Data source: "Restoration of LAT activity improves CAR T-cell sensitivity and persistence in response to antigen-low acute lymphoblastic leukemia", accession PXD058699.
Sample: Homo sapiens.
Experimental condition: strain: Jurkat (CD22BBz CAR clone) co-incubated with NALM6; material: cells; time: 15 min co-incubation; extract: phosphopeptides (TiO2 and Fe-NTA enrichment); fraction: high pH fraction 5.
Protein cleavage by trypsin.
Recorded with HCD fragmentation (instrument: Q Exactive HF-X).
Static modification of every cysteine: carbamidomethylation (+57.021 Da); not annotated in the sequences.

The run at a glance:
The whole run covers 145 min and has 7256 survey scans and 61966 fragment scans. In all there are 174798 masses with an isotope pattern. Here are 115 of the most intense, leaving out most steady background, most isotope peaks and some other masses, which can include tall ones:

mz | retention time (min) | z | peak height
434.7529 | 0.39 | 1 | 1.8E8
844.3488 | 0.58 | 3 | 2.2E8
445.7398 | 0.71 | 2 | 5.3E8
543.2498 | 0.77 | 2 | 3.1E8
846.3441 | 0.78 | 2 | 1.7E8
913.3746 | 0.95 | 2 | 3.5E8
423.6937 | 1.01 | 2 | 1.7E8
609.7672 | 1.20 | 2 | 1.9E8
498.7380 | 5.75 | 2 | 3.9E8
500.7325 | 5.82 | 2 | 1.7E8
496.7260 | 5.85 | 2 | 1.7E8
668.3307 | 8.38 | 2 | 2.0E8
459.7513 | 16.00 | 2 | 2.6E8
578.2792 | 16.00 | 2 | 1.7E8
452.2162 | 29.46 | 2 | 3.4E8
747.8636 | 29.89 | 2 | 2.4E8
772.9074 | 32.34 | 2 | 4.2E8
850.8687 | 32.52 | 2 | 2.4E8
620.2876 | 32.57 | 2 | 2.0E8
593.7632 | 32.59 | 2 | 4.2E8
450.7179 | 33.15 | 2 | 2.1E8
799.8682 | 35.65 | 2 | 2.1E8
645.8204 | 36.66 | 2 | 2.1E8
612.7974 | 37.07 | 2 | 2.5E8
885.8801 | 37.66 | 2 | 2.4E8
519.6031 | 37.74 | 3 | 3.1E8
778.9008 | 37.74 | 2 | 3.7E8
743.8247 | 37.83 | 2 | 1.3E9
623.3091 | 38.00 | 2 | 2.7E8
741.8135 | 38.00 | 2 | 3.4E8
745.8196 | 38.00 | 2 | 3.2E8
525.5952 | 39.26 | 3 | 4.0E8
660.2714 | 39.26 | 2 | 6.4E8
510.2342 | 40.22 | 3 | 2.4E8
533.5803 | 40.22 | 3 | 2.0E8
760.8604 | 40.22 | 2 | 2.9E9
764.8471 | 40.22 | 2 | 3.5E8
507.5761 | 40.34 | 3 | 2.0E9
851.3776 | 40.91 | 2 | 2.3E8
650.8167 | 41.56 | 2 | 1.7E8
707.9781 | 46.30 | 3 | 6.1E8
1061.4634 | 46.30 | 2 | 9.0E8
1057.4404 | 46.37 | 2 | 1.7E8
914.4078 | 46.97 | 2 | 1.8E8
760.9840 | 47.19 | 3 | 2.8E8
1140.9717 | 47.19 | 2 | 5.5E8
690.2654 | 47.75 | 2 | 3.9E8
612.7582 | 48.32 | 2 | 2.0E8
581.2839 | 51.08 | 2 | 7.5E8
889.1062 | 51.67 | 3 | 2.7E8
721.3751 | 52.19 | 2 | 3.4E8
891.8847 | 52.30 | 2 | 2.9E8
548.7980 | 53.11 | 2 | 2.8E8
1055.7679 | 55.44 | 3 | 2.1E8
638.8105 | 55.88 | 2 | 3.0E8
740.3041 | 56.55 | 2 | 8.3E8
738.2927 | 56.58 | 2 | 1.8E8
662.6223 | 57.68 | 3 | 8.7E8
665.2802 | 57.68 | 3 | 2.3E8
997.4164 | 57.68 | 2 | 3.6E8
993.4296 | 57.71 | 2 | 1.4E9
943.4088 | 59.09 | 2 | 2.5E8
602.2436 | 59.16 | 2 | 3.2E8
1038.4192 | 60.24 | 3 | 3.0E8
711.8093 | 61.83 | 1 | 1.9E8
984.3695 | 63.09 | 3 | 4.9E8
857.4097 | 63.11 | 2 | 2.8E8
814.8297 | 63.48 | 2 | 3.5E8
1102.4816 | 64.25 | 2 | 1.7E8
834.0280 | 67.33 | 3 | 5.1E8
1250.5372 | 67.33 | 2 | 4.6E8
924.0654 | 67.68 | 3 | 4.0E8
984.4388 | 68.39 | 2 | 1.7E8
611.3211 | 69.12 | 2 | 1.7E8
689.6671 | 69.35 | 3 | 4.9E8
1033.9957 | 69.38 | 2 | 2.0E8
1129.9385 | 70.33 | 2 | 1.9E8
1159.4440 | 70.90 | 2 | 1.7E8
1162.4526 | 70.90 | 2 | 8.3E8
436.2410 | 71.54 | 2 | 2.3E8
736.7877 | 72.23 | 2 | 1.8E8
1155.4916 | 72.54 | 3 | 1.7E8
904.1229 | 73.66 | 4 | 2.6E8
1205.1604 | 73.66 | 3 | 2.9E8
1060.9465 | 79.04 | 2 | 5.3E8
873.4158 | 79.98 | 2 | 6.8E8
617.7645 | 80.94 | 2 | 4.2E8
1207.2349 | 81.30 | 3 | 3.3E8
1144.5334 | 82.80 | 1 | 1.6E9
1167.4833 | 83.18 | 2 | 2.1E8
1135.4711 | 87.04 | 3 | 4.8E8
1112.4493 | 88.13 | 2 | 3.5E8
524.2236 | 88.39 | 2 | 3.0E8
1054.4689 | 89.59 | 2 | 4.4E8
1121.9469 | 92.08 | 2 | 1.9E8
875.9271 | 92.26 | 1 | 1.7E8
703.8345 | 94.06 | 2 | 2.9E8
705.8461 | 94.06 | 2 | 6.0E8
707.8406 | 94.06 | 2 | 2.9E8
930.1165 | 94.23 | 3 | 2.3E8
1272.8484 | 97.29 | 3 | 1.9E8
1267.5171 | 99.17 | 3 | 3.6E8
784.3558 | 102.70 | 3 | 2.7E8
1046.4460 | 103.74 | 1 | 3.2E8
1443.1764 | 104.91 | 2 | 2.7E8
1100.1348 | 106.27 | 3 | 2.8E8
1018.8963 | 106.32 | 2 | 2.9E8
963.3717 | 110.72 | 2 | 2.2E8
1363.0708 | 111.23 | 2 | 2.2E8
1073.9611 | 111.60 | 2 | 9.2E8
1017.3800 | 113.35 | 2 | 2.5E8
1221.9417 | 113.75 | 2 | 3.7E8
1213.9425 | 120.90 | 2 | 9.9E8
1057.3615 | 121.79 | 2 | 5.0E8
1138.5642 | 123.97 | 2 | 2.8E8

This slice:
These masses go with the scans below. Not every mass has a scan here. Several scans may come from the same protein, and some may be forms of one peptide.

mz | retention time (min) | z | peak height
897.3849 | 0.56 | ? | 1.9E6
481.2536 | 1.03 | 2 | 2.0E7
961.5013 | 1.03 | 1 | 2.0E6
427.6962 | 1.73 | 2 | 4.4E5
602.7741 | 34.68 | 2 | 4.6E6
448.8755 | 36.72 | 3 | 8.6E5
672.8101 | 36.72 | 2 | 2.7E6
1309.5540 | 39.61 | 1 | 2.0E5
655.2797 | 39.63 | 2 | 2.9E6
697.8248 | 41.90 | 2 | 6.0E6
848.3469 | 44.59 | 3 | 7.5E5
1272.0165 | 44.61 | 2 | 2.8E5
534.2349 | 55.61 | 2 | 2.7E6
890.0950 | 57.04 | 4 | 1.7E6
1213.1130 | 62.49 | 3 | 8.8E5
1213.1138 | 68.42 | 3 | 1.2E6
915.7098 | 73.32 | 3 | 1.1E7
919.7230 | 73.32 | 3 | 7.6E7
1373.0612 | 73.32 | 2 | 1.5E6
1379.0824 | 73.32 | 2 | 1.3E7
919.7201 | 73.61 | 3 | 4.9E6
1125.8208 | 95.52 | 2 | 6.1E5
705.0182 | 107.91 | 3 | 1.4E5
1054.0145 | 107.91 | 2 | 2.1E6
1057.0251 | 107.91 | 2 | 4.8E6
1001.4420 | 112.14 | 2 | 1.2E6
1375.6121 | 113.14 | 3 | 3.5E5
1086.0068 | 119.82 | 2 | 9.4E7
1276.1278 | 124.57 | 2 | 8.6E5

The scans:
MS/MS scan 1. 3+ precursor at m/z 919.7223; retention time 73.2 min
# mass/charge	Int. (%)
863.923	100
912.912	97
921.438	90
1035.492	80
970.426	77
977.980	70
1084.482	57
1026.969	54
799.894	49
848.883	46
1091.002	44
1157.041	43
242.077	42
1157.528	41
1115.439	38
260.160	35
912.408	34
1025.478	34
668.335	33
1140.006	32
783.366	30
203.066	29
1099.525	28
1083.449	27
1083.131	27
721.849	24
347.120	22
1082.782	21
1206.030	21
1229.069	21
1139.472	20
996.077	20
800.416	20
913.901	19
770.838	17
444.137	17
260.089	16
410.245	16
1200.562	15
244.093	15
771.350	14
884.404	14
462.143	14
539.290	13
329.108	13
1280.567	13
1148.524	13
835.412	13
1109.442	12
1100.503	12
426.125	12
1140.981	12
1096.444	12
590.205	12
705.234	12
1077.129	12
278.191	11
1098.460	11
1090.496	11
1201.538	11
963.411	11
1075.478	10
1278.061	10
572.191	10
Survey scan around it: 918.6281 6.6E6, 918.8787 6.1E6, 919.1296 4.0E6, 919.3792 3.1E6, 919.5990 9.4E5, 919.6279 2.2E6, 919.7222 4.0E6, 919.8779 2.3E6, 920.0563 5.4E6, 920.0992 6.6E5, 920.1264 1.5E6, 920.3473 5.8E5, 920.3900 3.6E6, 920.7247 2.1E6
Candidates: {"DSGSDQDLDGAGVR(+6)AS(ph)DLEDEESAAR(+6)": "99%"}
From: Zinc finger CCCH domain-containing protein 18 (ZC3H18, Q86VM9)
Ion assignments: 410.245 [y_4], 539.290 [y_5], 668.335 [y_6], 783.366 [y_7], 912.408 [y_8], 1025.478 [y_9], 770.838 [y_13^2], 848.883 [y_15^2], 884.404 [y_16^2], 912.912 [y_17^2], 970.426 [y_18^2], 1026.969 [y_19^2], 1084.482 [y_20^2], 1148.524 [y_21^2], 1206.030 [y_22^2], 1278.061 [y_24^2], 203.066 [b_2], 260.089 [b_3], 347.120 [b_4], 462.143 [b_5], 590.205 [b_6], 705.234 [b_7], 1280.567 [y_12-H3PO4], 721.849 [y_13-H3PO4^2], 799.894 [y_15-H3PO4^2], 835.412 [y_16-H3PO4^2], 863.923 [y_17-H3PO4^2], 921.438 [y_18-H3PO4^2], 977.980 [y_19-H3PO4^2], 1035.492 [y_20-H3PO4^2], 1075.478 [y_20-H2O^2], 1099.525 [y_21-H3PO4^2], 1140.006 [y_21-NH3^2], 1157.041 [y_22-H3PO4^2], 1200.562 [y_23-H3PO4^2], 1229.069 [y_24-H3PO4^2], 242.077 [b_3-H2O], 329.108 [b_4-H2O], 444.137 [b_5-H2O], 572.191 [b_6-H2O], 244.093 [DQ internal]

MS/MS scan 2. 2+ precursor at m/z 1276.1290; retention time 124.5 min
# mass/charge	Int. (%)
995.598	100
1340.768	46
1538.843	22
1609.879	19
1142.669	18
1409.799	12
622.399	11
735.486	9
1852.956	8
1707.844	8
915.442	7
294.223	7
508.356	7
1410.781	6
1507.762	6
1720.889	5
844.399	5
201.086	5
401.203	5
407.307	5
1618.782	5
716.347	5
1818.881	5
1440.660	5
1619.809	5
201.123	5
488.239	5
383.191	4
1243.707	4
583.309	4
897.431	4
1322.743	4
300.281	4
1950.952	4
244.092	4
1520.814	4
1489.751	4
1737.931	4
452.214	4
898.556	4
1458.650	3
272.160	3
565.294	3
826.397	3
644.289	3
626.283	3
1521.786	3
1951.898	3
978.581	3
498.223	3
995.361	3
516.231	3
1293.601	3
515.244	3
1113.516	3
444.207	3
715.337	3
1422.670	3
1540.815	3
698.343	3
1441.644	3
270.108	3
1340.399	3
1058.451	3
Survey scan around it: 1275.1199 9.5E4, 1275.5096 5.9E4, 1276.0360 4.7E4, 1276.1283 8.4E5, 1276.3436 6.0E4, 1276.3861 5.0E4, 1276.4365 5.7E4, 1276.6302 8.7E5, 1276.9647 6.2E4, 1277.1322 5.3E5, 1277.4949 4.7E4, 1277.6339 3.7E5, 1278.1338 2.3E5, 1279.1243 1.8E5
Candidates: {"SLAESLDQAES(ph)PTFPYLNTLLR(+6)": "99%"}
From: Exosome complex exonuclease RRP44 (DIS3, Q9Y2L1)
Ion assignments: 294.223 [y_2], 407.307 [y_3], 508.356 [y_4], 622.399 [y_5], 735.486 [y_6], 995.598 [y_8], 1142.669 [y_9], 1243.707 [y_10], 1340.768 [y_11], 1507.762 [y_12], 1707.844 [y_14], 201.123 [b_2], 272.160 [b_3], 401.203 [b_4], 488.239 [b_5], 716.347 [b_7], 844.399 [b_8], 915.442 [b_9], 1409.799 [y_12-H3PO4], 1489.751 [y_12-H2O], 1538.843 [y_13-H3PO4], 1609.879 [y_14-H3PO4], 1737.931 [y_15-H3PO4], 1818.881 [y_15-NH3], 1852.956 [y_16-H3PO4], 383.191 [b_4-H2O], 583.309 [b_6-H2O], 698.343 [b_7-H2O], 826.397 [b_8-H2O], 897.431 [b_9-H2O], 1113.516 [b_11-H3PO4], 201.086 [AE internal], 244.092 [DQ internal], 444.207 [SLDQ internal]

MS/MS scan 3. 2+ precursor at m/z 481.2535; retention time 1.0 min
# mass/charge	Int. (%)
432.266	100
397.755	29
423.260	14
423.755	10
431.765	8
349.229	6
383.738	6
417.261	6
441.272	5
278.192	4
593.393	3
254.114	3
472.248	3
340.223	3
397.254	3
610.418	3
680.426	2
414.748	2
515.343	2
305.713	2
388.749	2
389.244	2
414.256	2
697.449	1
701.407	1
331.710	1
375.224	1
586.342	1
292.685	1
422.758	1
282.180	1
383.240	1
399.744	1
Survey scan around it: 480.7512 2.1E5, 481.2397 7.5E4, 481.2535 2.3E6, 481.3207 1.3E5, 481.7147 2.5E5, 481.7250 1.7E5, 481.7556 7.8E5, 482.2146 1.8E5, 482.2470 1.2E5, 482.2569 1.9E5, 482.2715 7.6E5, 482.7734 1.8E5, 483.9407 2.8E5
Candidates: {"S(ph)PSGLR(+6)PR(+6)": "98%"}
From: Tuberin (TSC2, P49815)
Ion assignments: 278.192 [y_2], 610.418 [y_5], 305.713 [y_5^2], 697.449 [y_6], 349.229 [y_6^2], 397.755 [y_7^2], 593.393 [y_5-NH3], 680.426 [y_6-NH3], 340.223 [y_6-H2O^2], 388.749 [y_7-H2O^2], 389.244 [y_7-NH3^2], 254.114 [b_3-H3PO4], 586.342 [b_6-H3PO4], 432.266 [precursor-H3PO4^2], 472.248 [precursor-H2O^2]

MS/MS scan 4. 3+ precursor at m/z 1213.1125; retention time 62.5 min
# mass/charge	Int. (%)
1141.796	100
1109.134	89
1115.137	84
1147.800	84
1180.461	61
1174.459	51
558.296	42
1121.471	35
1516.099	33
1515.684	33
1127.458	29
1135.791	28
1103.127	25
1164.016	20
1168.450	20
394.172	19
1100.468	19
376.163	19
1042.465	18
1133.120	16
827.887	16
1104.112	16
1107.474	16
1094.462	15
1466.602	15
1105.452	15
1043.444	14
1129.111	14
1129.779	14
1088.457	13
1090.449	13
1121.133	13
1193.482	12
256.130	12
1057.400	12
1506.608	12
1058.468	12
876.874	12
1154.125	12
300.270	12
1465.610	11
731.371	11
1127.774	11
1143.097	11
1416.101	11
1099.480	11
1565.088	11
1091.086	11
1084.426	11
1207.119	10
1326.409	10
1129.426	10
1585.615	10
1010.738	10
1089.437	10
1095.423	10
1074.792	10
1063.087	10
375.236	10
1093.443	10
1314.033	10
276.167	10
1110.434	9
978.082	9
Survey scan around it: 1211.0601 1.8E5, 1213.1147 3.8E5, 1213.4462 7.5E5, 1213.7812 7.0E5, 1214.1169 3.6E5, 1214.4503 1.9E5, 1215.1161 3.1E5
Candidates: {"GPTSS(ph)PCEEEGDEGEEDRTS(ph)DLRDEASS(ph)VTR": "30%", "GPTSS(ph)PCEEEGDEGEEDRT(ph)SDLRDEASS(ph)VTR": "15%", "GPTSS(ph)PCEEEGDEGEEDRTS(ph)DLRDEAS(ph)SVTR": "15%", "GPTS(ph)SPCEEEGDEGEEDRTS(ph)DLRDEASS(ph)VTR": "10%", "anything else": "30%"}
The peaks do not settle the modification site.
From: Zinc finger CCCH domain-containing protein 18 (ZC3H18, Q86VM9), if the peptide is right
Ion assignments (best match): 276.167 [y_2], 375.236 [y_3], 1100.468 [y_9], 876.874 [y_14^2], 256.130 [b_3], 1326.409 [b_12], 731.371 [y_7-H3PO4], 558.296 [y_10-H3PO4^2], 827.887 [y_14-H3PO4^2], 1107.474 [y_19-H3PO4^2], 1193.482 [y_21-H3PO4^2], 1180.461 [precursor-H3PO4^3], 1207.119 [precursor-H2O^3]

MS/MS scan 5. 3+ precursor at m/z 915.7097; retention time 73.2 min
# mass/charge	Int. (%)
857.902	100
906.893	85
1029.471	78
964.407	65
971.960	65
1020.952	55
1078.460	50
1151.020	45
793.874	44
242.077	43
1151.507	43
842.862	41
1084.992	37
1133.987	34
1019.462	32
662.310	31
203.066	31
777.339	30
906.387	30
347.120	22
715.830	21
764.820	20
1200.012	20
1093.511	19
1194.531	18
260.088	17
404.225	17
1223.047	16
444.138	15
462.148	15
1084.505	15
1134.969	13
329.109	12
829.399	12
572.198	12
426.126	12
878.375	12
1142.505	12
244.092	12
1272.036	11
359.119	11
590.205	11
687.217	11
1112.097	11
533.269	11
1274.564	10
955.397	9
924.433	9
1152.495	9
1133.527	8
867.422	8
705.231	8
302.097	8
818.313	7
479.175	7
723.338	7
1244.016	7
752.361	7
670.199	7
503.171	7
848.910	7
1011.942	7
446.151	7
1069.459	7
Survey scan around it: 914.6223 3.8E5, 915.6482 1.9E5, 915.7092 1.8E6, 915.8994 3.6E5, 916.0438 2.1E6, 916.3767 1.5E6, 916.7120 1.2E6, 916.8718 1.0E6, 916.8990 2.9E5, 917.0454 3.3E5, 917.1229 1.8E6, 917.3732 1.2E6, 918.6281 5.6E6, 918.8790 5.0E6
Compared with scan 1, this peptide measures about 12.04 Da lighter. The peaks in common include that scan's b_2, b_3, b_4, b_5, b_6 and b_7. Shifted by that mass, divided by the ion's charge: scan 1's y_13^2 to 764.820, y_15^2 to 842.862, y_16^2 to 878.375, y_17^2 to 906.893, y_18^2 to 964.407.
Candidates: {"DSGSDQDLDGAGVRAS(ph)DLEDEESAAR": "99%"}
From: Zinc finger CCCH domain-containing protein 18 (ZC3H18, Q86VM9)
Ion assignments: 404.225 [y_4], 533.269 [y_5], 662.310 [y_6], 777.339 [y_7], 906.387 [y_8], 1019.462 [y_9], 764.820 [y_13^2], 842.862 [y_15^2], 878.375 [y_16^2], 906.893 [y_17^2], 964.407 [y_18^2], 1020.952 [y_19^2], 1078.460 [y_20^2], 1142.505 [y_21^2], 1200.012 [y_22^2], 1272.036 [y_24^2], 203.066 [b_2], 260.088 [b_3], 347.120 [b_4], 462.148 [b_5], 590.205 [b_6], 705.231 [b_7], 818.313 [b_8], 1274.564 [y_12-H3PO4], 715.830 [y_13-H3PO4^2], 793.874 [y_15-H3PO4^2], 829.399 [y_16-H3PO4^2], 857.902 [y_17-H3PO4^2], 955.397 [y_18-H2O^2], 971.960 [y_19-H3PO4^2], 1011.942 [y_19-H2O^2], 1029.471 [y_20-H3PO4^2], 1069.459 [y_20-H2O^2], 1093.511 [y_21-H3PO4^2], 1133.987 [y_21-NH3^2], 1151.020 [y_22-H3PO4^2], 1194.531 [y_23-H3PO4^2], 1223.047 [y_24-H3PO4^2], 242.077 [b_3-H2O], 329.109 [b_4-H2O], 444.138 [b_5-H2O], 572.198 [b_6-H2O], 687.217 [b_7-H2O], 244.092 [DQ internal], 359.119 [DQD internal], 446.151 [SDQD internal]

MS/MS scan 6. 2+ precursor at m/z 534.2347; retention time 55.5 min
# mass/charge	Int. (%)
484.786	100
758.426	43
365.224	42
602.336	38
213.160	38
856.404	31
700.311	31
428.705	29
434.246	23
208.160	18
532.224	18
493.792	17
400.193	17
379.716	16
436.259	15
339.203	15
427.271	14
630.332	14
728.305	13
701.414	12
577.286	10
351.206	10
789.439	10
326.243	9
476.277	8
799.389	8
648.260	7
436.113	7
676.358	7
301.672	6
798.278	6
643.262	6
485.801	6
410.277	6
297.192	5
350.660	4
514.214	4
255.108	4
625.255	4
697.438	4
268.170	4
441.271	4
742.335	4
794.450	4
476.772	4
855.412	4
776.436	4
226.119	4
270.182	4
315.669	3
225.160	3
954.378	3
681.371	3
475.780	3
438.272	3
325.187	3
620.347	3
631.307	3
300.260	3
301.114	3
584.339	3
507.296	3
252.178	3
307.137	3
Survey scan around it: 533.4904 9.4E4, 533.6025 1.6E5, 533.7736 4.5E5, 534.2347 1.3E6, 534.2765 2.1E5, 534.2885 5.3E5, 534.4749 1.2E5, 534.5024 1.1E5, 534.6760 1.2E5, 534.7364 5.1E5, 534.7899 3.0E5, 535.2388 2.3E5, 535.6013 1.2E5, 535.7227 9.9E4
Candidates: {"LGVS(ph)VS(ph)PSR(+6)": "99%"}
From: Zinc finger CCCH domain-containing protein 18 (ZC3H18, Q86VM9)
Ion assignments: 268.170 [y_2], 365.224 [y_3], 532.224 [y_4], 954.378 [y_8], 270.182 [b_3], 434.246 [y_4-H3PO4], 514.214 [y_4-H2O], 700.311 [y_6-H3PO4], 350.660 [y_6-H3PO4^2], 799.389 [y_7-H3PO4], 400.193 [y_7-H3PO4^2], 856.404 [y_8-H3PO4], 428.705 [y_8-H3PO4^2], 339.203 [b_4-H3PO4], 438.272 [b_5-H3PO4]

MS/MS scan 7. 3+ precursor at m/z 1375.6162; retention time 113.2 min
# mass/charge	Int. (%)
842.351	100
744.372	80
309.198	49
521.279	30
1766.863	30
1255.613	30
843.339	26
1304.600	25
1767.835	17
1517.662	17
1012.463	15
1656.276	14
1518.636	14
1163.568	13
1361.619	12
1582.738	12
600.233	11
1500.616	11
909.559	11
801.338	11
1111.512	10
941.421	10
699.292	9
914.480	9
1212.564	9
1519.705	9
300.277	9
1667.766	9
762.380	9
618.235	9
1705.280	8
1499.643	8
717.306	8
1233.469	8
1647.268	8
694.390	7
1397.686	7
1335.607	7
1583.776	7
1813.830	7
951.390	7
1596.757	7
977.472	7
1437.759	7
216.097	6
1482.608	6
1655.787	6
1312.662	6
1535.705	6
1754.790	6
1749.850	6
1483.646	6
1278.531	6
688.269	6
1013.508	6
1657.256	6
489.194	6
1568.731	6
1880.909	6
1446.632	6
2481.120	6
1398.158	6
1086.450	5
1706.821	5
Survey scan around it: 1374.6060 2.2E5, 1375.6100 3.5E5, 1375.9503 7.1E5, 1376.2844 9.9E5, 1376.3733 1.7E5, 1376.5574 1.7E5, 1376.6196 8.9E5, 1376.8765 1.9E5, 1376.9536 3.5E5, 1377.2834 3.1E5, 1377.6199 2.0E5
Candidates: {"DASQSEVSGENEGNLPSPEEDGFTISLSHVAVPGS(ph)PDQR(+6)": "90%"}
From: Kinesin-like protein KIF24 (KIF24, Q5T7B8)
Ion assignments: 309.198 [y_2], 521.279 [y_4], 688.269 [y_5], 842.351 [y_7], 941.421 [y_8], 1012.463 [y_9], 1111.512 [y_10], 1335.607 [y_12], 1535.705 [y_14], 1749.850 [y_16], 977.472 [y_18^2], 1212.564 [y_22^2], 1304.600 [y_24^2], 489.194 [b_5], 618.235 [b_6], 717.306 [b_7], 1233.469 [b_12], 1517.662 [b_15], 744.372 [y_7-H3PO4], 914.480 [y_9-H3PO4], 1437.759 [y_14-H3PO4], 1163.568 [y_22-H3PO4^2], 1255.613 [y_24-H3PO4^2], 1397.686 [y_27-H3PO4^2], 1583.776 [y_30-H3PO4^2], 1655.787 [y_32-H3PO4^2], 600.233 [b_6-H2O], 699.292 [b_7-H2O], 843.339 [b_9-H2O], 1086.450 [b_11-H2O], 1499.643 [b_15-H2O], 1500.616 [b_15-NH3], 216.097 [SQ internal], 1656.276 [y_32-H3PO4^2 iso1]

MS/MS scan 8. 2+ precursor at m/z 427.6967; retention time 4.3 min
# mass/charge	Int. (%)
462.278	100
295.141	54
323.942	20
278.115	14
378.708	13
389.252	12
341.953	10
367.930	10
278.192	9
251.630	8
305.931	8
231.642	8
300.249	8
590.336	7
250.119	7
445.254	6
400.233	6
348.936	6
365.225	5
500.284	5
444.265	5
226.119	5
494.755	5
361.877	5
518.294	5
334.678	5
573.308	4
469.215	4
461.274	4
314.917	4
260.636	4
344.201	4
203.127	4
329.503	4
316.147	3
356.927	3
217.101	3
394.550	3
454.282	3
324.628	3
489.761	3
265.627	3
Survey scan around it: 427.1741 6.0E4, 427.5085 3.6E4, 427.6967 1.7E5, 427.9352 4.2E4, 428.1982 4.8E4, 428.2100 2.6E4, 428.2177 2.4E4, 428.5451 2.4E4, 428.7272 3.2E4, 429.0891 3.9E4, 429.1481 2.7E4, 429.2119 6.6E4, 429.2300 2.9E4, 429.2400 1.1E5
Candidates: {"S(ph)PQPPSR(+6)": "98%"}
From: Zinc finger CCCH domain-containing protein 18 (ZC3H18, Q86VM9)
Ion assignments: 365.225 [y_3], 462.278 [y_4], 231.642 [y_4^2], 590.336 [y_5], 344.201 [y_6^2], 444.265 [y_4-H2O], 445.254 [y_4-NH3], 573.308 [y_5-NH3], 295.141 [b_3-H3PO4], 378.708 [precursor-H3PO4^2], 226.119 [PQ internal]

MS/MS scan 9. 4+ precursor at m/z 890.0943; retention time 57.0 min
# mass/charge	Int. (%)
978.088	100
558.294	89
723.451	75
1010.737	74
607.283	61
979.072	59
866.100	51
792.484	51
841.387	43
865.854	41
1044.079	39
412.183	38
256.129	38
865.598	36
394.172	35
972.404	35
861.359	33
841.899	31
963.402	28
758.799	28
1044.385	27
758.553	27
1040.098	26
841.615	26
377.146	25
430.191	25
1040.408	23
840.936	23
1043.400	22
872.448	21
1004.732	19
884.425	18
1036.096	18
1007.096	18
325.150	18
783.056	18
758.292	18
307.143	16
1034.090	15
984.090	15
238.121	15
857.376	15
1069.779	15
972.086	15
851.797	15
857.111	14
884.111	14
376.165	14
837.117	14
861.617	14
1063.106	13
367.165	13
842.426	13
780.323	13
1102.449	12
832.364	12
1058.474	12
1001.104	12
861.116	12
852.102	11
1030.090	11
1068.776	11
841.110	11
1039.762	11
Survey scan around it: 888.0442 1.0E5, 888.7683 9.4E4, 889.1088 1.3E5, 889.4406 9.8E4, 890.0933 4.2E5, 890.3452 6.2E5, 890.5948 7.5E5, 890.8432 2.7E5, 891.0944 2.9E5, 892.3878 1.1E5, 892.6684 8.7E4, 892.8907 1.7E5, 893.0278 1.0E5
Candidates: {"GPTSS(ph)PCEEEGDEGEEDRTSDLRDEAS(ph)SVTR": "10%", "GPTSS(ph)PCEEEGDEGEEDRTSDLRDEASS(ph)VTR": "10%", "GPTSS(ph)PCEEEGDEGEEDRTSDLRDEASSVT(ph)R": "5%", "anything else": "75%"}
The peaks do not settle the modification site.
From: Zinc finger CCCH domain-containing protein 18 (ZC3H18, Q86VM9), if the peptide is right
Ion assignments (best match): 607.283 [y_10^2], 256.129 [b_3], 558.294 [y_10-H3PO4^2], 238.121 [b_3-H2O], 325.150 [b_4-H2O], 412.183 [b_5-H3PO4], 865.598 [precursor-H3PO4^4], 865.854 [precursor-H3PO4^4 iso1], 866.100 [precursor-H3PO4^4 iso2]

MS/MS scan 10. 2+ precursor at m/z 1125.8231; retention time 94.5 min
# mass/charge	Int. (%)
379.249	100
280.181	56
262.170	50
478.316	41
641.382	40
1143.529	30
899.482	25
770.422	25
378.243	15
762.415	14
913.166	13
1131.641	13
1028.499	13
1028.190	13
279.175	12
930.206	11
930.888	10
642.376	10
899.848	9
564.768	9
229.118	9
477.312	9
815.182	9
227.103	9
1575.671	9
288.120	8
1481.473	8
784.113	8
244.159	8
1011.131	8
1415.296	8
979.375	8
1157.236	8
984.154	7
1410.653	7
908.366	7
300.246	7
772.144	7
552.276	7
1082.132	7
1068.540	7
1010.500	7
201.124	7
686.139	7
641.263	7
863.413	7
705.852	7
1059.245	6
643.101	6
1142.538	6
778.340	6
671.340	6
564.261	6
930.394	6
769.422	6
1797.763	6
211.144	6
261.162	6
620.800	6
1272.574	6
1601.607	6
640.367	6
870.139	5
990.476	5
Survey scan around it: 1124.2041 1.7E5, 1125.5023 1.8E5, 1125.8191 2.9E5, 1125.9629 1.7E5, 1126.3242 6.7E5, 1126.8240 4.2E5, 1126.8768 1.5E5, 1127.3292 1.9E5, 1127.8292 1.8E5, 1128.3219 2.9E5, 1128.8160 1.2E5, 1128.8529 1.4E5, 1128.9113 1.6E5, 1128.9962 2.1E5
Candidates: unidentified

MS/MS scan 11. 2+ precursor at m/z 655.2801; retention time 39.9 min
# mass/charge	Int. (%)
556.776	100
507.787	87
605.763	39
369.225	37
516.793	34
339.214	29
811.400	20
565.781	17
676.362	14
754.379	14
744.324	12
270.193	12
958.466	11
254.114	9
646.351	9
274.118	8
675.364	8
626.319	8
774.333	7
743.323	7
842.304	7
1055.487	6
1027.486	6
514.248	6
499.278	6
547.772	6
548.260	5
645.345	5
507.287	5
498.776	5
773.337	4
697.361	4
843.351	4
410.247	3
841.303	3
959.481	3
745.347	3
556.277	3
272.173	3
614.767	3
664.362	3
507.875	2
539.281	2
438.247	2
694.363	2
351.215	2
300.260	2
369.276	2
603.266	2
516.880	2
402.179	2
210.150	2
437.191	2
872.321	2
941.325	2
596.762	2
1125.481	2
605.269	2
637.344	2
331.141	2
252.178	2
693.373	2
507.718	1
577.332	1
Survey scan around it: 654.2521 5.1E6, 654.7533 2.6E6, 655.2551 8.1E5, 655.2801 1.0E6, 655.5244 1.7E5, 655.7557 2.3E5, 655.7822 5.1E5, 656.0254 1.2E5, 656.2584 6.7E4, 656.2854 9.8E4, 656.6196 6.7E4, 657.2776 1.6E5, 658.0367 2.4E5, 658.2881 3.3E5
Candidates: {"SPS(ph)FGGASEASAR(+6)": "85%", "S(ph)PSFGGASEASAR(+6)": "15%"}
The peaks do not settle the modification site.
From: Trafficking protein particle complex subunit 12 (TRAPPC12, Q8WVT3)
Ion assignments (best match): 252.178 [y_2], 339.214 [y_3], 410.247 [y_4], 539.281 [y_5], 626.319 [y_6], 697.361 [y_7], 754.379 [y_8], 811.400 [y_9], 958.466 [y_10], 1125.481 [y_11], 1027.486 [y_11-H3PO4], 514.248 [y_11-H3PO4^2], 254.114 [b_3-H3PO4]

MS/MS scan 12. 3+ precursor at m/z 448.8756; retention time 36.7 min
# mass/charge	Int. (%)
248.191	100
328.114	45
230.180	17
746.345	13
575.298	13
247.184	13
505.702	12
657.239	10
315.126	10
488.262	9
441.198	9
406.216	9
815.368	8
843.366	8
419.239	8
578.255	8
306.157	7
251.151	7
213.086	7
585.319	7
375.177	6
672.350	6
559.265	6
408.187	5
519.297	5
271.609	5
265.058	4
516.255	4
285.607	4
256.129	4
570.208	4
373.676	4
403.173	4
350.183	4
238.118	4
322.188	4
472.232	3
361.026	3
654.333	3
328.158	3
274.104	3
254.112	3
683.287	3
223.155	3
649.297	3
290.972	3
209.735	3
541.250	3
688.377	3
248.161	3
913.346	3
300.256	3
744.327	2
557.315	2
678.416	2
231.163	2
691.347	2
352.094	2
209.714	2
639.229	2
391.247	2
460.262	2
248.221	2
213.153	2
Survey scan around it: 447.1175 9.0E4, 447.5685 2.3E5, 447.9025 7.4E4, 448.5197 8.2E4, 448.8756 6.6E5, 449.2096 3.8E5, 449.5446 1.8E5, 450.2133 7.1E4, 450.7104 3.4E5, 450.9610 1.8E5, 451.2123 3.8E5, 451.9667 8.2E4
Candidates: {"S(ph)PSPAHLPDDPK(+4)": "55%", "anything else": "45%"}
From: La-related protein 4B (LARP4B, Q92615), if the peptide is right
Ion assignments: 248.191 [y_2], 575.298 [y_5], 688.377 [y_6], 265.058 [b_2], 352.094 [b_3], 657.239 [b_6], 230.180 [y_2-H2O], 231.163 [y_2-NH3], 488.262 [y_9-H2O^2], 254.112 [b_3-H3PO4], 559.265 [b_6-H3PO4], 639.229 [b_6-H2O], 672.350 [b_7-H3PO4], 238.118 [SPA-H2O internal], 256.129 [SPA internal], 306.157 [PAH internal], 322.188 [AHL internal], 328.114 [PDD internal], 419.239 [PAHL internal], 441.198 [LPDD internal]

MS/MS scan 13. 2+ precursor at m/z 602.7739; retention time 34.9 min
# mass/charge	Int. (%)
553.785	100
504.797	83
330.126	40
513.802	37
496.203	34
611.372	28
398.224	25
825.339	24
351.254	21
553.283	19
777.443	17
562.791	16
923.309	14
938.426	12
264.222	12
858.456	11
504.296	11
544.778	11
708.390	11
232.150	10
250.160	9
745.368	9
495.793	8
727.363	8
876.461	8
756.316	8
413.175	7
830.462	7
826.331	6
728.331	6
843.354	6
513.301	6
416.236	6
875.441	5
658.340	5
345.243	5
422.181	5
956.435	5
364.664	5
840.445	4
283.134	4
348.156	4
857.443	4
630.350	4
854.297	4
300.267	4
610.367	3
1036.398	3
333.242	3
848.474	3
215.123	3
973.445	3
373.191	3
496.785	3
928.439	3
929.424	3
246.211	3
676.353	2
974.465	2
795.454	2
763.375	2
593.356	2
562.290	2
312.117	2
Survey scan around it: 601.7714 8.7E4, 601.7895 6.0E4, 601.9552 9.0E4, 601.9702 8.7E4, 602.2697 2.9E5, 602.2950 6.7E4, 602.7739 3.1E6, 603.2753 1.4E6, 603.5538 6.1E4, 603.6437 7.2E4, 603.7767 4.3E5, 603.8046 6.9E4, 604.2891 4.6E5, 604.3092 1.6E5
Candidates: {"R(+6)S(ph)PS(ph)PYSLK(+4)": "99%"}
From: Bromodomain and PHD finger-containing protein 3 (BRPF3, Q9ULD4)
Ion assignments: 264.222 [y_2], 351.254 [y_3], 611.372 [y_5], 330.126 [b_2], 854.297 [b_6], 246.211 [y_2-H2O], 333.242 [y_3-H2O], 593.356 [y_5-H2O], 777.443 [y_7-H3PO4], 232.150 [b_2-H3PO4], 312.117 [b_2-H2O], 496.203 [b_4-H3PO4], 756.316 [b_6-H3PO4], 843.354 [b_7-H3PO4], 923.309 [b_7-H2O], 422.181 [b_7-H3PO4^2], 956.435 [b_8-H3PO4], 1036.398 [b_8-H2O], 553.785 [precursor-H3PO4^2], 348.156 [PYS internal]

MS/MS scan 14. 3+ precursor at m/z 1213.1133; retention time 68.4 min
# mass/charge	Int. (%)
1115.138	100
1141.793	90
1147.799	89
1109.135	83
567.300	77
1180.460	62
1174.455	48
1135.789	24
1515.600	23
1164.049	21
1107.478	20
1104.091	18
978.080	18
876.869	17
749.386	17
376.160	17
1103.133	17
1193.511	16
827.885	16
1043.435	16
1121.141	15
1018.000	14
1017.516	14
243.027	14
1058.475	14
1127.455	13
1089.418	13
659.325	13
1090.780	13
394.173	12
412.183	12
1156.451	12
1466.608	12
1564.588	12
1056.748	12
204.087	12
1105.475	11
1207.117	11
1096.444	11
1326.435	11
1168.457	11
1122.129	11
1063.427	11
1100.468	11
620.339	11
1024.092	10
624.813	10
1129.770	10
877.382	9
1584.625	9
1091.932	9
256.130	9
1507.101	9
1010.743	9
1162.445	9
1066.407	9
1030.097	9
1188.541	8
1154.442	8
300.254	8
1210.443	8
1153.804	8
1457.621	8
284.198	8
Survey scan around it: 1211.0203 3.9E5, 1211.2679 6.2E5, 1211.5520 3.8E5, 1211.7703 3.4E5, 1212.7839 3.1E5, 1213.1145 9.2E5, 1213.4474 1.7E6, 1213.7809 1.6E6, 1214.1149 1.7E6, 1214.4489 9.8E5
Candidates: {"GPTSS(ph)PCEEEGDEGEEDRT(ph)S(ph)DLRDEASSVTR": "75%", "GPTS(ph)SPCEEEGDEGEEDRT(ph)S(ph)DLRDEASSVTR": "10%"}
The peaks do not settle the modification site.
From: Zinc finger CCCH domain-containing protein 18 (ZC3H18, Q86VM9)
Ion assignments (best match): 620.339 [y_6], 749.386 [y_7], 567.300 [y_10^2], 624.813 [y_11^2], 876.869 [y_14^2], 1063.427 [y_17^2], 1091.932 [y_18^2], 1156.451 [y_19^2], 1564.588 [y_26^2], 256.130 [b_3], 1326.435 [b_12], 659.325 [y_12-H3PO4^2], 827.885 [y_14-H3PO4^2], 1107.478 [y_19-H3PO4^2], 1193.511 [y_21-H3PO4^2], 1515.600 [y_26-H3PO4^2], 412.183 [b_5-H3PO4], 1180.460 [precursor-H3PO4^3], 1207.117 [precursor-H2O^3]

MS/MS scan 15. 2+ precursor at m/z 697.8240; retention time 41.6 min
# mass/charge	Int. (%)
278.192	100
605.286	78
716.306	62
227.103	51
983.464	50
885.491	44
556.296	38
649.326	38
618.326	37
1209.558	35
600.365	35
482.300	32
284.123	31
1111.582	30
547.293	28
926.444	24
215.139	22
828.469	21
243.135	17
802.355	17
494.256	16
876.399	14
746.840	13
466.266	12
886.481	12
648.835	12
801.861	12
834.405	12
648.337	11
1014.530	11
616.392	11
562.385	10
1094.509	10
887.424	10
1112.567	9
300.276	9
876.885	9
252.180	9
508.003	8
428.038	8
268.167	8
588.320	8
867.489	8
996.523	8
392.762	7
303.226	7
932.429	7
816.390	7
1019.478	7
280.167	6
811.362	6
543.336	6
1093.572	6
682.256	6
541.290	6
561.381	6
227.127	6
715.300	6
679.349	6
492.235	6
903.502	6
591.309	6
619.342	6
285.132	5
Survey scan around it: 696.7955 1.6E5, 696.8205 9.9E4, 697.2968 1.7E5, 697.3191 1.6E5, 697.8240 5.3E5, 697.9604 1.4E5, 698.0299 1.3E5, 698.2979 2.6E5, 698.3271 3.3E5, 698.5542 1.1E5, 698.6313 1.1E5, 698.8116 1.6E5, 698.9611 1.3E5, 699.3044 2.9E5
Candidates: {"GQPEGPLPSSS(ph)PR(+6)": "85%", "GQPEGPLPSS(ph)SPR(+6)": "5%"}
The peaks do not settle the modification site.
From: Tuberin (TSC2, P49815)
Ion assignments (best match): 278.192 [y_2], 716.306 [y_6], 926.444 [y_8], 983.464 [y_9], 492.235 [y_9^2], 1209.558 [y_11], 605.286 [y_11^2], 618.326 [y_6-H3PO4], 828.469 [y_8-H3PO4], 885.491 [y_9-H3PO4], 1014.530 [y_10-H3PO4], 1094.509 [y_10-H2O], 1111.582 [y_11-H3PO4], 556.296 [y_11-H3PO4^2], 1019.478 [b_11-H3PO4], 648.835 [precursor-H3PO4^2], 227.103 [PE internal], 268.167 [GPL internal], 284.123 [PEG internal]

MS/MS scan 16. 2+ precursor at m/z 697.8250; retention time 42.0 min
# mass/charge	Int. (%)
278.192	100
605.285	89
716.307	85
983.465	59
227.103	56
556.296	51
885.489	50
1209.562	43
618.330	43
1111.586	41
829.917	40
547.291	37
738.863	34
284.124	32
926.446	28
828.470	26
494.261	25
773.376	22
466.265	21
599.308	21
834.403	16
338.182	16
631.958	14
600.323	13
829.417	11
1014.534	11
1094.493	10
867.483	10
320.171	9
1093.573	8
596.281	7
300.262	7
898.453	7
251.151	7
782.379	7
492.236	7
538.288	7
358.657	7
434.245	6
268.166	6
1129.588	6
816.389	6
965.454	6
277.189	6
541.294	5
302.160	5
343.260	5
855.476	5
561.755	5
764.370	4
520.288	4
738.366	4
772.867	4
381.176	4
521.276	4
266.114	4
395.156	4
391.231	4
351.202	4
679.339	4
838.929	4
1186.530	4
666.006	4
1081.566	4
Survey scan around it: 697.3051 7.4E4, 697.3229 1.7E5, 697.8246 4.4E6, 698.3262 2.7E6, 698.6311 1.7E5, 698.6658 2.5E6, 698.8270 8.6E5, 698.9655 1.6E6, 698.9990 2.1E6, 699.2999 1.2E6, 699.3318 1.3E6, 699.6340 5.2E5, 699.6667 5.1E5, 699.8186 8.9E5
Same precursor as scan 15 and at about the same time. Recurring here: scan 15's y_2, y_6, y_8, y_9, y_9^2, y_11 and y_11^2.
Candidates: {"GQPEGPLPSSS(ph)PR(+6)": "85%", "GQPEGPLPSS(ph)SPR(+6)": "10%"}
The peaks do not settle the modification site.
From: Tuberin (TSC2, P49815)
Ion assignments (best match): 278.192 [y_2], 716.307 [y_6], 358.657 [y_6^2], 926.446 [y_8], 983.465 [y_9], 492.236 [y_9^2], 1209.562 [y_11], 605.285 [y_11^2], 679.339 [b_7], 434.245 [y_4-H3PO4], 521.276 [y_5-H3PO4], 618.330 [y_6-H3PO4], 828.470 [y_8-H3PO4], 885.489 [y_9-H3PO4], 965.454 [y_9-H2O], 1014.534 [y_10-H3PO4], 1094.493 [y_10-H2O], 1111.586 [y_11-H3PO4], 556.296 [y_11-H3PO4^2], 596.281 [y_11-H2O^2], 266.114 [b_3-NH3], 395.156 [b_4-NH3], 227.103 [PE internal], 268.166 [GPL internal], 284.124 [PEG internal], 381.176 [PEGP internal], 494.261 [PEGPL internal]

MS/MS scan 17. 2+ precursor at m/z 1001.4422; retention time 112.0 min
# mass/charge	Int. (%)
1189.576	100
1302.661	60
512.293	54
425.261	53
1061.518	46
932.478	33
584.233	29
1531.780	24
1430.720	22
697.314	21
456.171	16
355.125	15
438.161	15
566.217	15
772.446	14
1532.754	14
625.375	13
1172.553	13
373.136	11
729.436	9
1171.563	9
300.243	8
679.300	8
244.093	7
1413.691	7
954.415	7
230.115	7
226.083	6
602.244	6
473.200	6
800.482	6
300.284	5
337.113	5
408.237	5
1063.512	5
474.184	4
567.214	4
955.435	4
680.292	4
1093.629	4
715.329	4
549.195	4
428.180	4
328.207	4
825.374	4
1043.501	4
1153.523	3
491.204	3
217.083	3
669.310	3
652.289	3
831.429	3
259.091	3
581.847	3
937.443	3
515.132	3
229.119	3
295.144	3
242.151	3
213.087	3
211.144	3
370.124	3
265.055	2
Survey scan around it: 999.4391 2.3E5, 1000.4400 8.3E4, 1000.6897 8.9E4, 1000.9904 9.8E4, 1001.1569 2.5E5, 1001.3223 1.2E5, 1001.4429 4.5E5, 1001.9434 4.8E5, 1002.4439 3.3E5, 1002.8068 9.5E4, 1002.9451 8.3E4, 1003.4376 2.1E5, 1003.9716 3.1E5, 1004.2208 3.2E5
Candidates: {"SS(ph)SETQIQECFLSPFR(+6)": "35%", "SSS(ph)ETQIQECFLSPFR(+6)": "35%", "S(ph)SSETQIQECFLSPFR(+6)": "25%"}
The peaks do not settle the modification site.
From: DNA repair and recombination protein RAD54-like (RAD54L, Q92698)
Ion assignments (best match): 328.207 [y_2], 425.261 [y_3], 512.293 [y_4], 625.375 [y_5], 772.446 [y_6], 932.478 [y_7], 1061.518 [y_8], 1189.576 [y_9], 1302.661 [y_10], 1430.720 [y_11], 1531.780 [y_12], 408.237 [y_3-NH3], 1043.501 [y_8-H2O], 1171.563 [y_9-H2O], 1172.553 [y_9-NH3], 1413.691 [y_11-NH3], 244.093 [b_3-H3PO4], 373.136 [b_4-H3PO4], 474.184 [b_5-H3PO4], 602.244 [b_6-H3PO4], 715.329 [b_7-H3PO4], 217.083 [SE internal], 230.115 [TQ internal], 242.151 [QI internal]

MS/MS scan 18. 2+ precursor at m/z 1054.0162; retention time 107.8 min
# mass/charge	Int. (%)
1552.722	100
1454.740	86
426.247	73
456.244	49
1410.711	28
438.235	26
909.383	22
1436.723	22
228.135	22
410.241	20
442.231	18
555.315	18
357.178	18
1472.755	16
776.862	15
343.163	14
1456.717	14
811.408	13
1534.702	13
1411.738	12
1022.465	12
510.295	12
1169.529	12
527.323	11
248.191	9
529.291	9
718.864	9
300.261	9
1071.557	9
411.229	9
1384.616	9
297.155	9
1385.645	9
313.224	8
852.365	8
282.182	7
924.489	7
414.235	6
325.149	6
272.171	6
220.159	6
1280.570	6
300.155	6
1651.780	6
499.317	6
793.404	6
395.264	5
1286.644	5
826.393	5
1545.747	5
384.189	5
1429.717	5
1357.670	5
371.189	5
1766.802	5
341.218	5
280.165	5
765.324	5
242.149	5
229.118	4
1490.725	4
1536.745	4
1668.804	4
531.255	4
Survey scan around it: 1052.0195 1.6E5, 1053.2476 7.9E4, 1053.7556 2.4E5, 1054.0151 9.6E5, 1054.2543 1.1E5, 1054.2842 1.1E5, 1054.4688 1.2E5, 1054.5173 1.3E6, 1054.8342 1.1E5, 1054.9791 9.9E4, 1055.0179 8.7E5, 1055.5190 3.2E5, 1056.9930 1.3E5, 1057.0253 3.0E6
Candidates: {"VGALDVPASQFLGSATS(ph)PGPR": "95%"}
From: Tuberin (TSC2, P49815)
Ion assignments: 272.171 [y_2], 426.247 [y_4], 765.324 [y_7], 852.365 [y_8], 909.383 [y_9], 1022.465 [y_10], 1169.529 [y_11], 1384.616 [y_13], 1552.722 [y_15], 776.862 [y_15^2], 1651.780 [y_16], 826.393 [y_16^2], 1766.802 [y_17], 228.135 [b_3], 341.218 [b_4], 456.244 [b_5], 555.315 [b_6], 811.408 [y_9-H3PO4], 924.489 [y_10-H3PO4], 1071.557 [y_11-H3PO4], 1280.570 [y_12-NH3], 1286.644 [y_13-H3PO4], 1357.670 [y_14-H3PO4], 1454.740 [y_15-H3PO4], 1534.702 [y_15-H2O], 1668.804 [y_17-H3PO4], 438.235 [b_5-H2O], 313.224 [a_4], 229.118 [LD internal], 242.149 [GAL internal], 300.155 [ALD internal], 357.178 [GALD internal], 384.189 [PASQ internal], 531.255 [PASQF internal]

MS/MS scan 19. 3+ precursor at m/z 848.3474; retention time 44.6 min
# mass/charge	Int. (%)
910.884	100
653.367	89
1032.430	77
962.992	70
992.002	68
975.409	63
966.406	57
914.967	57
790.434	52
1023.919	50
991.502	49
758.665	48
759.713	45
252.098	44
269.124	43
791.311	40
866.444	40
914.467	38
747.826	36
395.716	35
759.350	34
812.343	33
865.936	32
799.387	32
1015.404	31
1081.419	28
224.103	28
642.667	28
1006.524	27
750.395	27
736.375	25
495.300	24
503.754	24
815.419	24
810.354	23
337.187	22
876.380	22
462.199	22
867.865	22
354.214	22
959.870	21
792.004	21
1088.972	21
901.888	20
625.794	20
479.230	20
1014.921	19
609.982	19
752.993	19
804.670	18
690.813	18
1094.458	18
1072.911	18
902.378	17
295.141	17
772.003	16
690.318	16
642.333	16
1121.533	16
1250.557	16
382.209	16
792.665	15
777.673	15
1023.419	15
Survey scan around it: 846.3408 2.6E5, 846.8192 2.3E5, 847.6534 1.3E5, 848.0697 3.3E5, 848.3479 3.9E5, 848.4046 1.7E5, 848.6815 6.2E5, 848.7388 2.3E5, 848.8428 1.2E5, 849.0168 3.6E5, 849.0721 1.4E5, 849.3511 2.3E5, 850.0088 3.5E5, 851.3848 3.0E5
Candidates: {"NGPLNES(ph)QEDEEDSEHGTSLNR(+6)": "99%"}
From: Serine/threonine-protein kinase TAO3 (TAOK3, Q9H2K8)
Ion assignments: 495.300 [y_4], 653.367 [y_6], 790.434 [y_7], 395.716 [y_7^2], 503.754 [y_9^2], 1121.533 [y_10], 1250.557 [y_11], 625.794 [y_11^2], 690.318 [y_12^2], 747.826 [y_13^2], 812.343 [y_14^2], 876.380 [y_15^2], 959.870 [y_16^2], 1081.419 [y_18^2], 269.124 [b_3], 382.209 [b_4], 867.865 [y_15-NH3^2], 910.884 [y_16-H3PO4^2], 975.409 [y_17-H3PO4^2], 1015.404 [y_17-H2O^2], 1032.430 [y_18-H3PO4^2], 1072.911 [y_18-NH3^2], 1088.972 [y_19-H3PO4^2], 252.098 [b_3-NH3], 479.230 [b_5-NH3], 354.214 [a_4]

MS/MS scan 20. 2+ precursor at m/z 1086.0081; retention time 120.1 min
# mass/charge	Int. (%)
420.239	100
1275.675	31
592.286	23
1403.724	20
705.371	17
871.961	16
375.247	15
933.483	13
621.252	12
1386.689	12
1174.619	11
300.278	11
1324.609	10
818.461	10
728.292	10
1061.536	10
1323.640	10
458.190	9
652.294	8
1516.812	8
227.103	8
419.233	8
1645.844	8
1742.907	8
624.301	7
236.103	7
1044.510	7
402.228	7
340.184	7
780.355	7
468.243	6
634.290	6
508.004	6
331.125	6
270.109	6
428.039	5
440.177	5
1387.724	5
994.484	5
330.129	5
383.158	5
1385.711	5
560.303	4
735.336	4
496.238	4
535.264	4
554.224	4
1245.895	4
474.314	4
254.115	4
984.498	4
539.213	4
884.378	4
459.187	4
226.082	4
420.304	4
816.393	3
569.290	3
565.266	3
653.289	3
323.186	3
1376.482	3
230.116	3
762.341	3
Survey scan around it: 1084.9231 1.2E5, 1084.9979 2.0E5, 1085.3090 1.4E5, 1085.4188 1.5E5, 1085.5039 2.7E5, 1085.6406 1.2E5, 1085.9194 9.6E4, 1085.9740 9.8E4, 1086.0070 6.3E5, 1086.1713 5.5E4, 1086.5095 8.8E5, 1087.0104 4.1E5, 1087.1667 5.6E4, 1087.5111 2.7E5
Candidates: {"SSSS(ph)PELQTLQDILGDPGDK(+4)": "50%", "SSS(ph)SPELQTLQDILGDPGDK(+4)": "20%", "SS(ph)SSPELQTLQDILGDPGDK(+4)": "15%", "S(ph)SSSPELQTLQDILGDPGDK(+4)": "10%"}
The peaks do not settle the modification site.
From: Tuberin (TSC2, P49815)
Ion assignments (best match): 323.186 [y_3], 420.239 [y_4], 535.264 [y_5], 592.286 [y_6], 705.371 [y_7], 818.461 [y_8], 933.483 [y_9], 1061.536 [y_10], 1174.619 [y_11], 1275.675 [y_12], 1403.724 [y_13], 1516.812 [y_14], 1645.844 [y_15], 1742.907 [y_16], 871.961 [y_16^2], 402.228 [y_4-H2O], 1044.510 [y_10-NH3], 1385.711 [y_13-H2O], 1386.689 [y_13-NH3], 331.125 [b_4-H3PO4], 227.103 [PE internal], 270.109 [GDP internal], 340.184 [PEL internal], 468.243 [PELQ internal], 569.290 [PELQT internal]

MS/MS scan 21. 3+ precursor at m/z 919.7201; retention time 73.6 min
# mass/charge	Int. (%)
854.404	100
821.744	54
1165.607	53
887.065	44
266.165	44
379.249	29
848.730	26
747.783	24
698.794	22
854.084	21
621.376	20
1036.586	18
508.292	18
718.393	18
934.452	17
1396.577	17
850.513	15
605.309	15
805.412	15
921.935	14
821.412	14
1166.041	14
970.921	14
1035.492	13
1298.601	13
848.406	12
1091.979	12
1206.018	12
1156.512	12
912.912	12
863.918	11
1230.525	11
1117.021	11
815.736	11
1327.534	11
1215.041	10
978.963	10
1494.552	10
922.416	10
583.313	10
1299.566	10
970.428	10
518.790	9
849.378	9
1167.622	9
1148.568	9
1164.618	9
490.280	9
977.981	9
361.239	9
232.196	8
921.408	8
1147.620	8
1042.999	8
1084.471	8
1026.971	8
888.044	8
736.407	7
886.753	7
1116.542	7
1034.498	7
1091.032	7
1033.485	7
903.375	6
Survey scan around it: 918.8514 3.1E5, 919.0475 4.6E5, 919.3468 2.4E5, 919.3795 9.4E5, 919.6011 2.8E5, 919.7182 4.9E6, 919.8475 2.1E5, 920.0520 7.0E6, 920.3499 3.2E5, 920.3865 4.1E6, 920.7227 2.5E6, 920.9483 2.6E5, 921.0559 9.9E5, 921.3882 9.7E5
Candidates: {"DSGSDQDLDGAGVR(+6)ASDLEDEES(ph)AAR(+6)": "45%", "DSGSDQDLDGAGVR(+6)AS(ph)DLEDEESAAR(+6)": "15%", "anything else": "40%"}
The peaks do not settle the modification site.
From: Zinc finger CCCH domain-containing protein 18 (ZC3H18, Q86VM9), if the peptide is right
Ion assignments (best match): 912.912 [y_17^2], 970.428 [y_18^2], 1026.971 [y_19^2], 1084.471 [y_20^2], 1206.018 [y_22^2], 863.918 [y_17-H3PO4^2], 977.981 [y_19-H3PO4^2], 1035.492 [y_20-H3PO4^2], 887.065 [precursor-H3PO4^3], 970.921 [y_18^2 iso1]

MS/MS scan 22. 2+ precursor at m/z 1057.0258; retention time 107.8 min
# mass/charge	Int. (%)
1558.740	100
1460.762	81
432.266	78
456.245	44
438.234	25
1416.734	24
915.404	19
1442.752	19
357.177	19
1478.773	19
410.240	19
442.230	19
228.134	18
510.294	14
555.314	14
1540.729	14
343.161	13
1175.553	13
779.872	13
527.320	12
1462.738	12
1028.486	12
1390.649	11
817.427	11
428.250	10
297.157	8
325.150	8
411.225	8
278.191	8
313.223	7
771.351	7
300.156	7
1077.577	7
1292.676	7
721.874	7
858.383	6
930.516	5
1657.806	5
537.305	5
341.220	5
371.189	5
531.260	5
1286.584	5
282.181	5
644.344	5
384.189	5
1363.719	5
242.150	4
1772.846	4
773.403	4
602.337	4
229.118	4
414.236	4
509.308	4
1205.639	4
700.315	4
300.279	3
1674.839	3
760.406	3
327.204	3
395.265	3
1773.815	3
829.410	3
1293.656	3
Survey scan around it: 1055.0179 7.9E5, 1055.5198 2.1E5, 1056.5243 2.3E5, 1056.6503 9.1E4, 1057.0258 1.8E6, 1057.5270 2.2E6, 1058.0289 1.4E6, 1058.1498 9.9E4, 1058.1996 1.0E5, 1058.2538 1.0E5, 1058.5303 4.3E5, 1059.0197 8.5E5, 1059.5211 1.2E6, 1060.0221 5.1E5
Relative to scan 18, the neutral mass is about 6.02 Da heavier. Recurring here: scan 18's b_3, b_4, b_5 and b_6. Shifted by that mass: that scan's y_2 to 278.191, y_4 to 432.266, y_7 to 771.351, y_8 to 858.383, y_9 to 915.404.
Candidates: {"VGALDVPASQFLGSATS(ph)PGPR(+6)": "95%"}
From: Tuberin (TSC2, P49815)
Ion assignments: 278.191 [y_2], 432.266 [y_4], 700.315 [y_6], 771.351 [y_7], 858.383 [y_8], 915.404 [y_9], 1028.486 [y_10], 1175.553 [y_11], 1390.649 [y_13], 1558.740 [y_15], 779.872 [y_15^2], 1657.806 [y_16], 829.410 [y_16^2], 1772.846 [y_17], 228.134 [b_3], 341.220 [b_4], 456.245 [b_5], 555.314 [b_6], 602.337 [y_6-H3PO4], 760.406 [y_8-H3PO4], 817.427 [y_9-H3PO4], 930.516 [y_10-H3PO4], 1077.577 [y_11-H3PO4], 1205.639 [y_12-H3PO4], 1286.584 [y_12-NH3], 1292.676 [y_13-H3PO4], 1363.719 [y_14-H3PO4], 1460.762 [y_15-H3PO4], 1540.729 [y_15-H2O], 438.234 [b_5-H2O], 537.305 [b_6-H2O], 313.223 [a_4], 428.250 [a_5], 527.320 [a_6], 229.118 [LD internal], 242.150 [GAL internal], 300.156 [ALD internal], 357.177 [GALD internal], 384.189 [PASQ internal], 531.260 [PASQF internal], 644.344 [PASQFL internal]

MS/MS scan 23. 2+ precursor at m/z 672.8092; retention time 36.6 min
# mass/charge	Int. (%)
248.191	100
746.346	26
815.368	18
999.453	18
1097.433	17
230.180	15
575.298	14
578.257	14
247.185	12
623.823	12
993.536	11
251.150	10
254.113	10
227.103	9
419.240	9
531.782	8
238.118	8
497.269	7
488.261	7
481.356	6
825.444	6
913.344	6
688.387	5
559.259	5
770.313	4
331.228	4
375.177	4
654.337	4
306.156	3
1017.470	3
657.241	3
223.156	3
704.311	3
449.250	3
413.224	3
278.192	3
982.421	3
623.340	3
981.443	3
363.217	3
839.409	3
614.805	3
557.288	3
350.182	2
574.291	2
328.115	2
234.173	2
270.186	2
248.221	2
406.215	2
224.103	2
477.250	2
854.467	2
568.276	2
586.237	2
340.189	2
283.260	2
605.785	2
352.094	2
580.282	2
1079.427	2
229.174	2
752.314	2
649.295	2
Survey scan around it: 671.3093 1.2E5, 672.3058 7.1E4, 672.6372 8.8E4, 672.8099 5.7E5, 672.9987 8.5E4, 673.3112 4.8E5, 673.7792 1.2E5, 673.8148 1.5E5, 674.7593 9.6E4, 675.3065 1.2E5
Candidates: {"SPS(ph)PAHLPDDPK(+4)": "95%"}
From: La-related protein 4B (LARP4B, Q92615)
Ion assignments: 248.191 [y_2], 363.217 [y_3], 575.298 [y_5], 688.387 [y_6], 825.444 [y_7], 413.224 [y_7^2], 993.536 [y_9], 497.269 [y_9^2], 352.094 [b_3], 657.241 [b_6], 770.313 [b_7], 982.421 [b_9], 1097.433 [b_10], 230.180 [y_2-H2O], 557.288 [y_5-H2O], 488.261 [y_9-H2O^2], 531.782 [y_10-H3PO4^2], 254.113 [b_3-H3PO4], 559.259 [b_6-H3PO4], 752.314 [b_7-H2O], 999.453 [b_10-H3PO4], 1079.427 [b_10-H2O], 623.823 [precursor-H3PO4^2], 223.156 [HL-CO internal], 251.150 [HL internal], 306.156 [PAH internal], 328.115 [PDD internal], 419.240 [PAHL internal]

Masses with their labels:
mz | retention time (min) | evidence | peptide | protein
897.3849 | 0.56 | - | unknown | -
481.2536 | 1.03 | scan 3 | S(ph)PSGLR(+6)PR(+6) | TSC2
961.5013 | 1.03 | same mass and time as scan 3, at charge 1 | S(ph)PSGLR(+6)PR(+6) | TSC2
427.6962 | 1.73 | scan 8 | S(ph)PQPPSR(+6) | ZC3H18
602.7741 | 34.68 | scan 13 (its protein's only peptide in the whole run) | R(+6)S(ph)PS(ph)PYSLK(+4) | BRPF3 (rests on one peptide)
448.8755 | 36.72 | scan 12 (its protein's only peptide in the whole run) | S(ph)PSPAHLPDDPK(+4) (uncertain) | LARP4B, if the peptide is right (rests on one peptide)
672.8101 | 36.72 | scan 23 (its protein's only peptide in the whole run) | SPS(ph)PAHLPDDPK(+4) | LARP4B (rests on one peptide)
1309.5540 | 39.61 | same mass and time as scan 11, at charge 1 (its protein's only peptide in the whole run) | SPS(ph)FGGASEASAR(+6) (site uncertain) | TRAPPC12 (rests on one peptide)
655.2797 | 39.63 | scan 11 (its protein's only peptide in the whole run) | SPS(ph)FGGASEASAR(+6) (site uncertain) | TRAPPC12 (rests on one peptide)
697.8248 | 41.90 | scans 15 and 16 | GQPEGPLPSSS(ph)PR(+6) (site uncertain) | TSC2
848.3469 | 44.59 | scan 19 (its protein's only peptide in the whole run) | NGPLNES(ph)QEDEEDSEHGTSLNR(+6) | TAOK3 (rests on one peptide)
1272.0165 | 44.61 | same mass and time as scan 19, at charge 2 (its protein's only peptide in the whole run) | NGPLNES(ph)QEDEEDSEHGTSLNR(+6) | TAOK3 (rests on one peptide)
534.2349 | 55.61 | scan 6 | LGVS(ph)VS(ph)PSR(+6) | ZC3H18
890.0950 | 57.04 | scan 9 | GPTSS(ph)PCEEEGDEGEEDRTSDLRDEAS(ph)SVTR (only a guess) | ZC3H18, if the peptide is right
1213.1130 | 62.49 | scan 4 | GPTSS(ph)PCEEEGDEGEEDRTS(ph)DLRDEASS(ph)VTR (only a guess) | ZC3H18, if the peptide is right
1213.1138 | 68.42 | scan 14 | GPTSS(ph)PCEEEGDEGEEDRT(ph)S(ph)DLRDEASSVTR (site uncertain) | ZC3H18
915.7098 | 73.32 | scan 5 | DSGSDQDLDGAGVRAS(ph)DLEDEESAAR | ZC3H18
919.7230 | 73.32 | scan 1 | DSGSDQDLDGAGVR(+6)AS(ph)DLEDEESAAR(+6) | ZC3H18
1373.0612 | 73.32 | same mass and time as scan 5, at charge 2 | DSGSDQDLDGAGVRAS(ph)DLEDEESAAR | ZC3H18
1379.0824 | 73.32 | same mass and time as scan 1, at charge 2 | DSGSDQDLDGAGVR(+6)AS(ph)DLEDEESAAR(+6) | ZC3H18
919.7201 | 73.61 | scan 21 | DSGSDQDLDGAGVR(+6)ASDLEDEES(ph)AAR(+6) (only a guess) | ZC3H18, if the peptide is right
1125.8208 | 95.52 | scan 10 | unknown | -
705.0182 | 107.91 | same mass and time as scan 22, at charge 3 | VGALDVPASQFLGSATS(ph)PGPR(+6) | TSC2
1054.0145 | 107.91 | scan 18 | VGALDVPASQFLGSATS(ph)PGPR | TSC2
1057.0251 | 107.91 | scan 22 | VGALDVPASQFLGSATS(ph)PGPR(+6) | TSC2
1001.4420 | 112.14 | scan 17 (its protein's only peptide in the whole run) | SS(ph)SETQIQECFLSPFR(+6) (site uncertain) | RAD54L (rests on one peptide)
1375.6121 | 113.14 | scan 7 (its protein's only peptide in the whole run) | DASQSEVSGENEGNLPSPEEDGFTISLSHVAVPGS(ph)PDQR(+6) | KIF24 (rests on one peptide)
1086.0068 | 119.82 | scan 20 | SSSS(ph)PELQTLQDILGDPGDK(+4) (site uncertain) | TSC2
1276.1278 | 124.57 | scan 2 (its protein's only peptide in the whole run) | SLAESLDQAES(ph)PTFPYLNTLLR(+6) | DIS3 (rests on one peptide)

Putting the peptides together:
- Scans 1, 5, 6, 8 and 14: 4 peptides of Zinc finger CCCH domain-containing protein 18 (ZC3H18, Q86VM9). These scans cover residues 31-56, 91-121, 487-493 and 529-537 of its 953 residues. Scans 4, 9 and 21 may belong here too.
- Scans 3, 15, 16, 18, 20 and 22: 4 peptides of Tuberin (TSC2, P49815). These scans cover residues 1139-1159, 1385-1404 and 1439-1459 of its 1807 residues.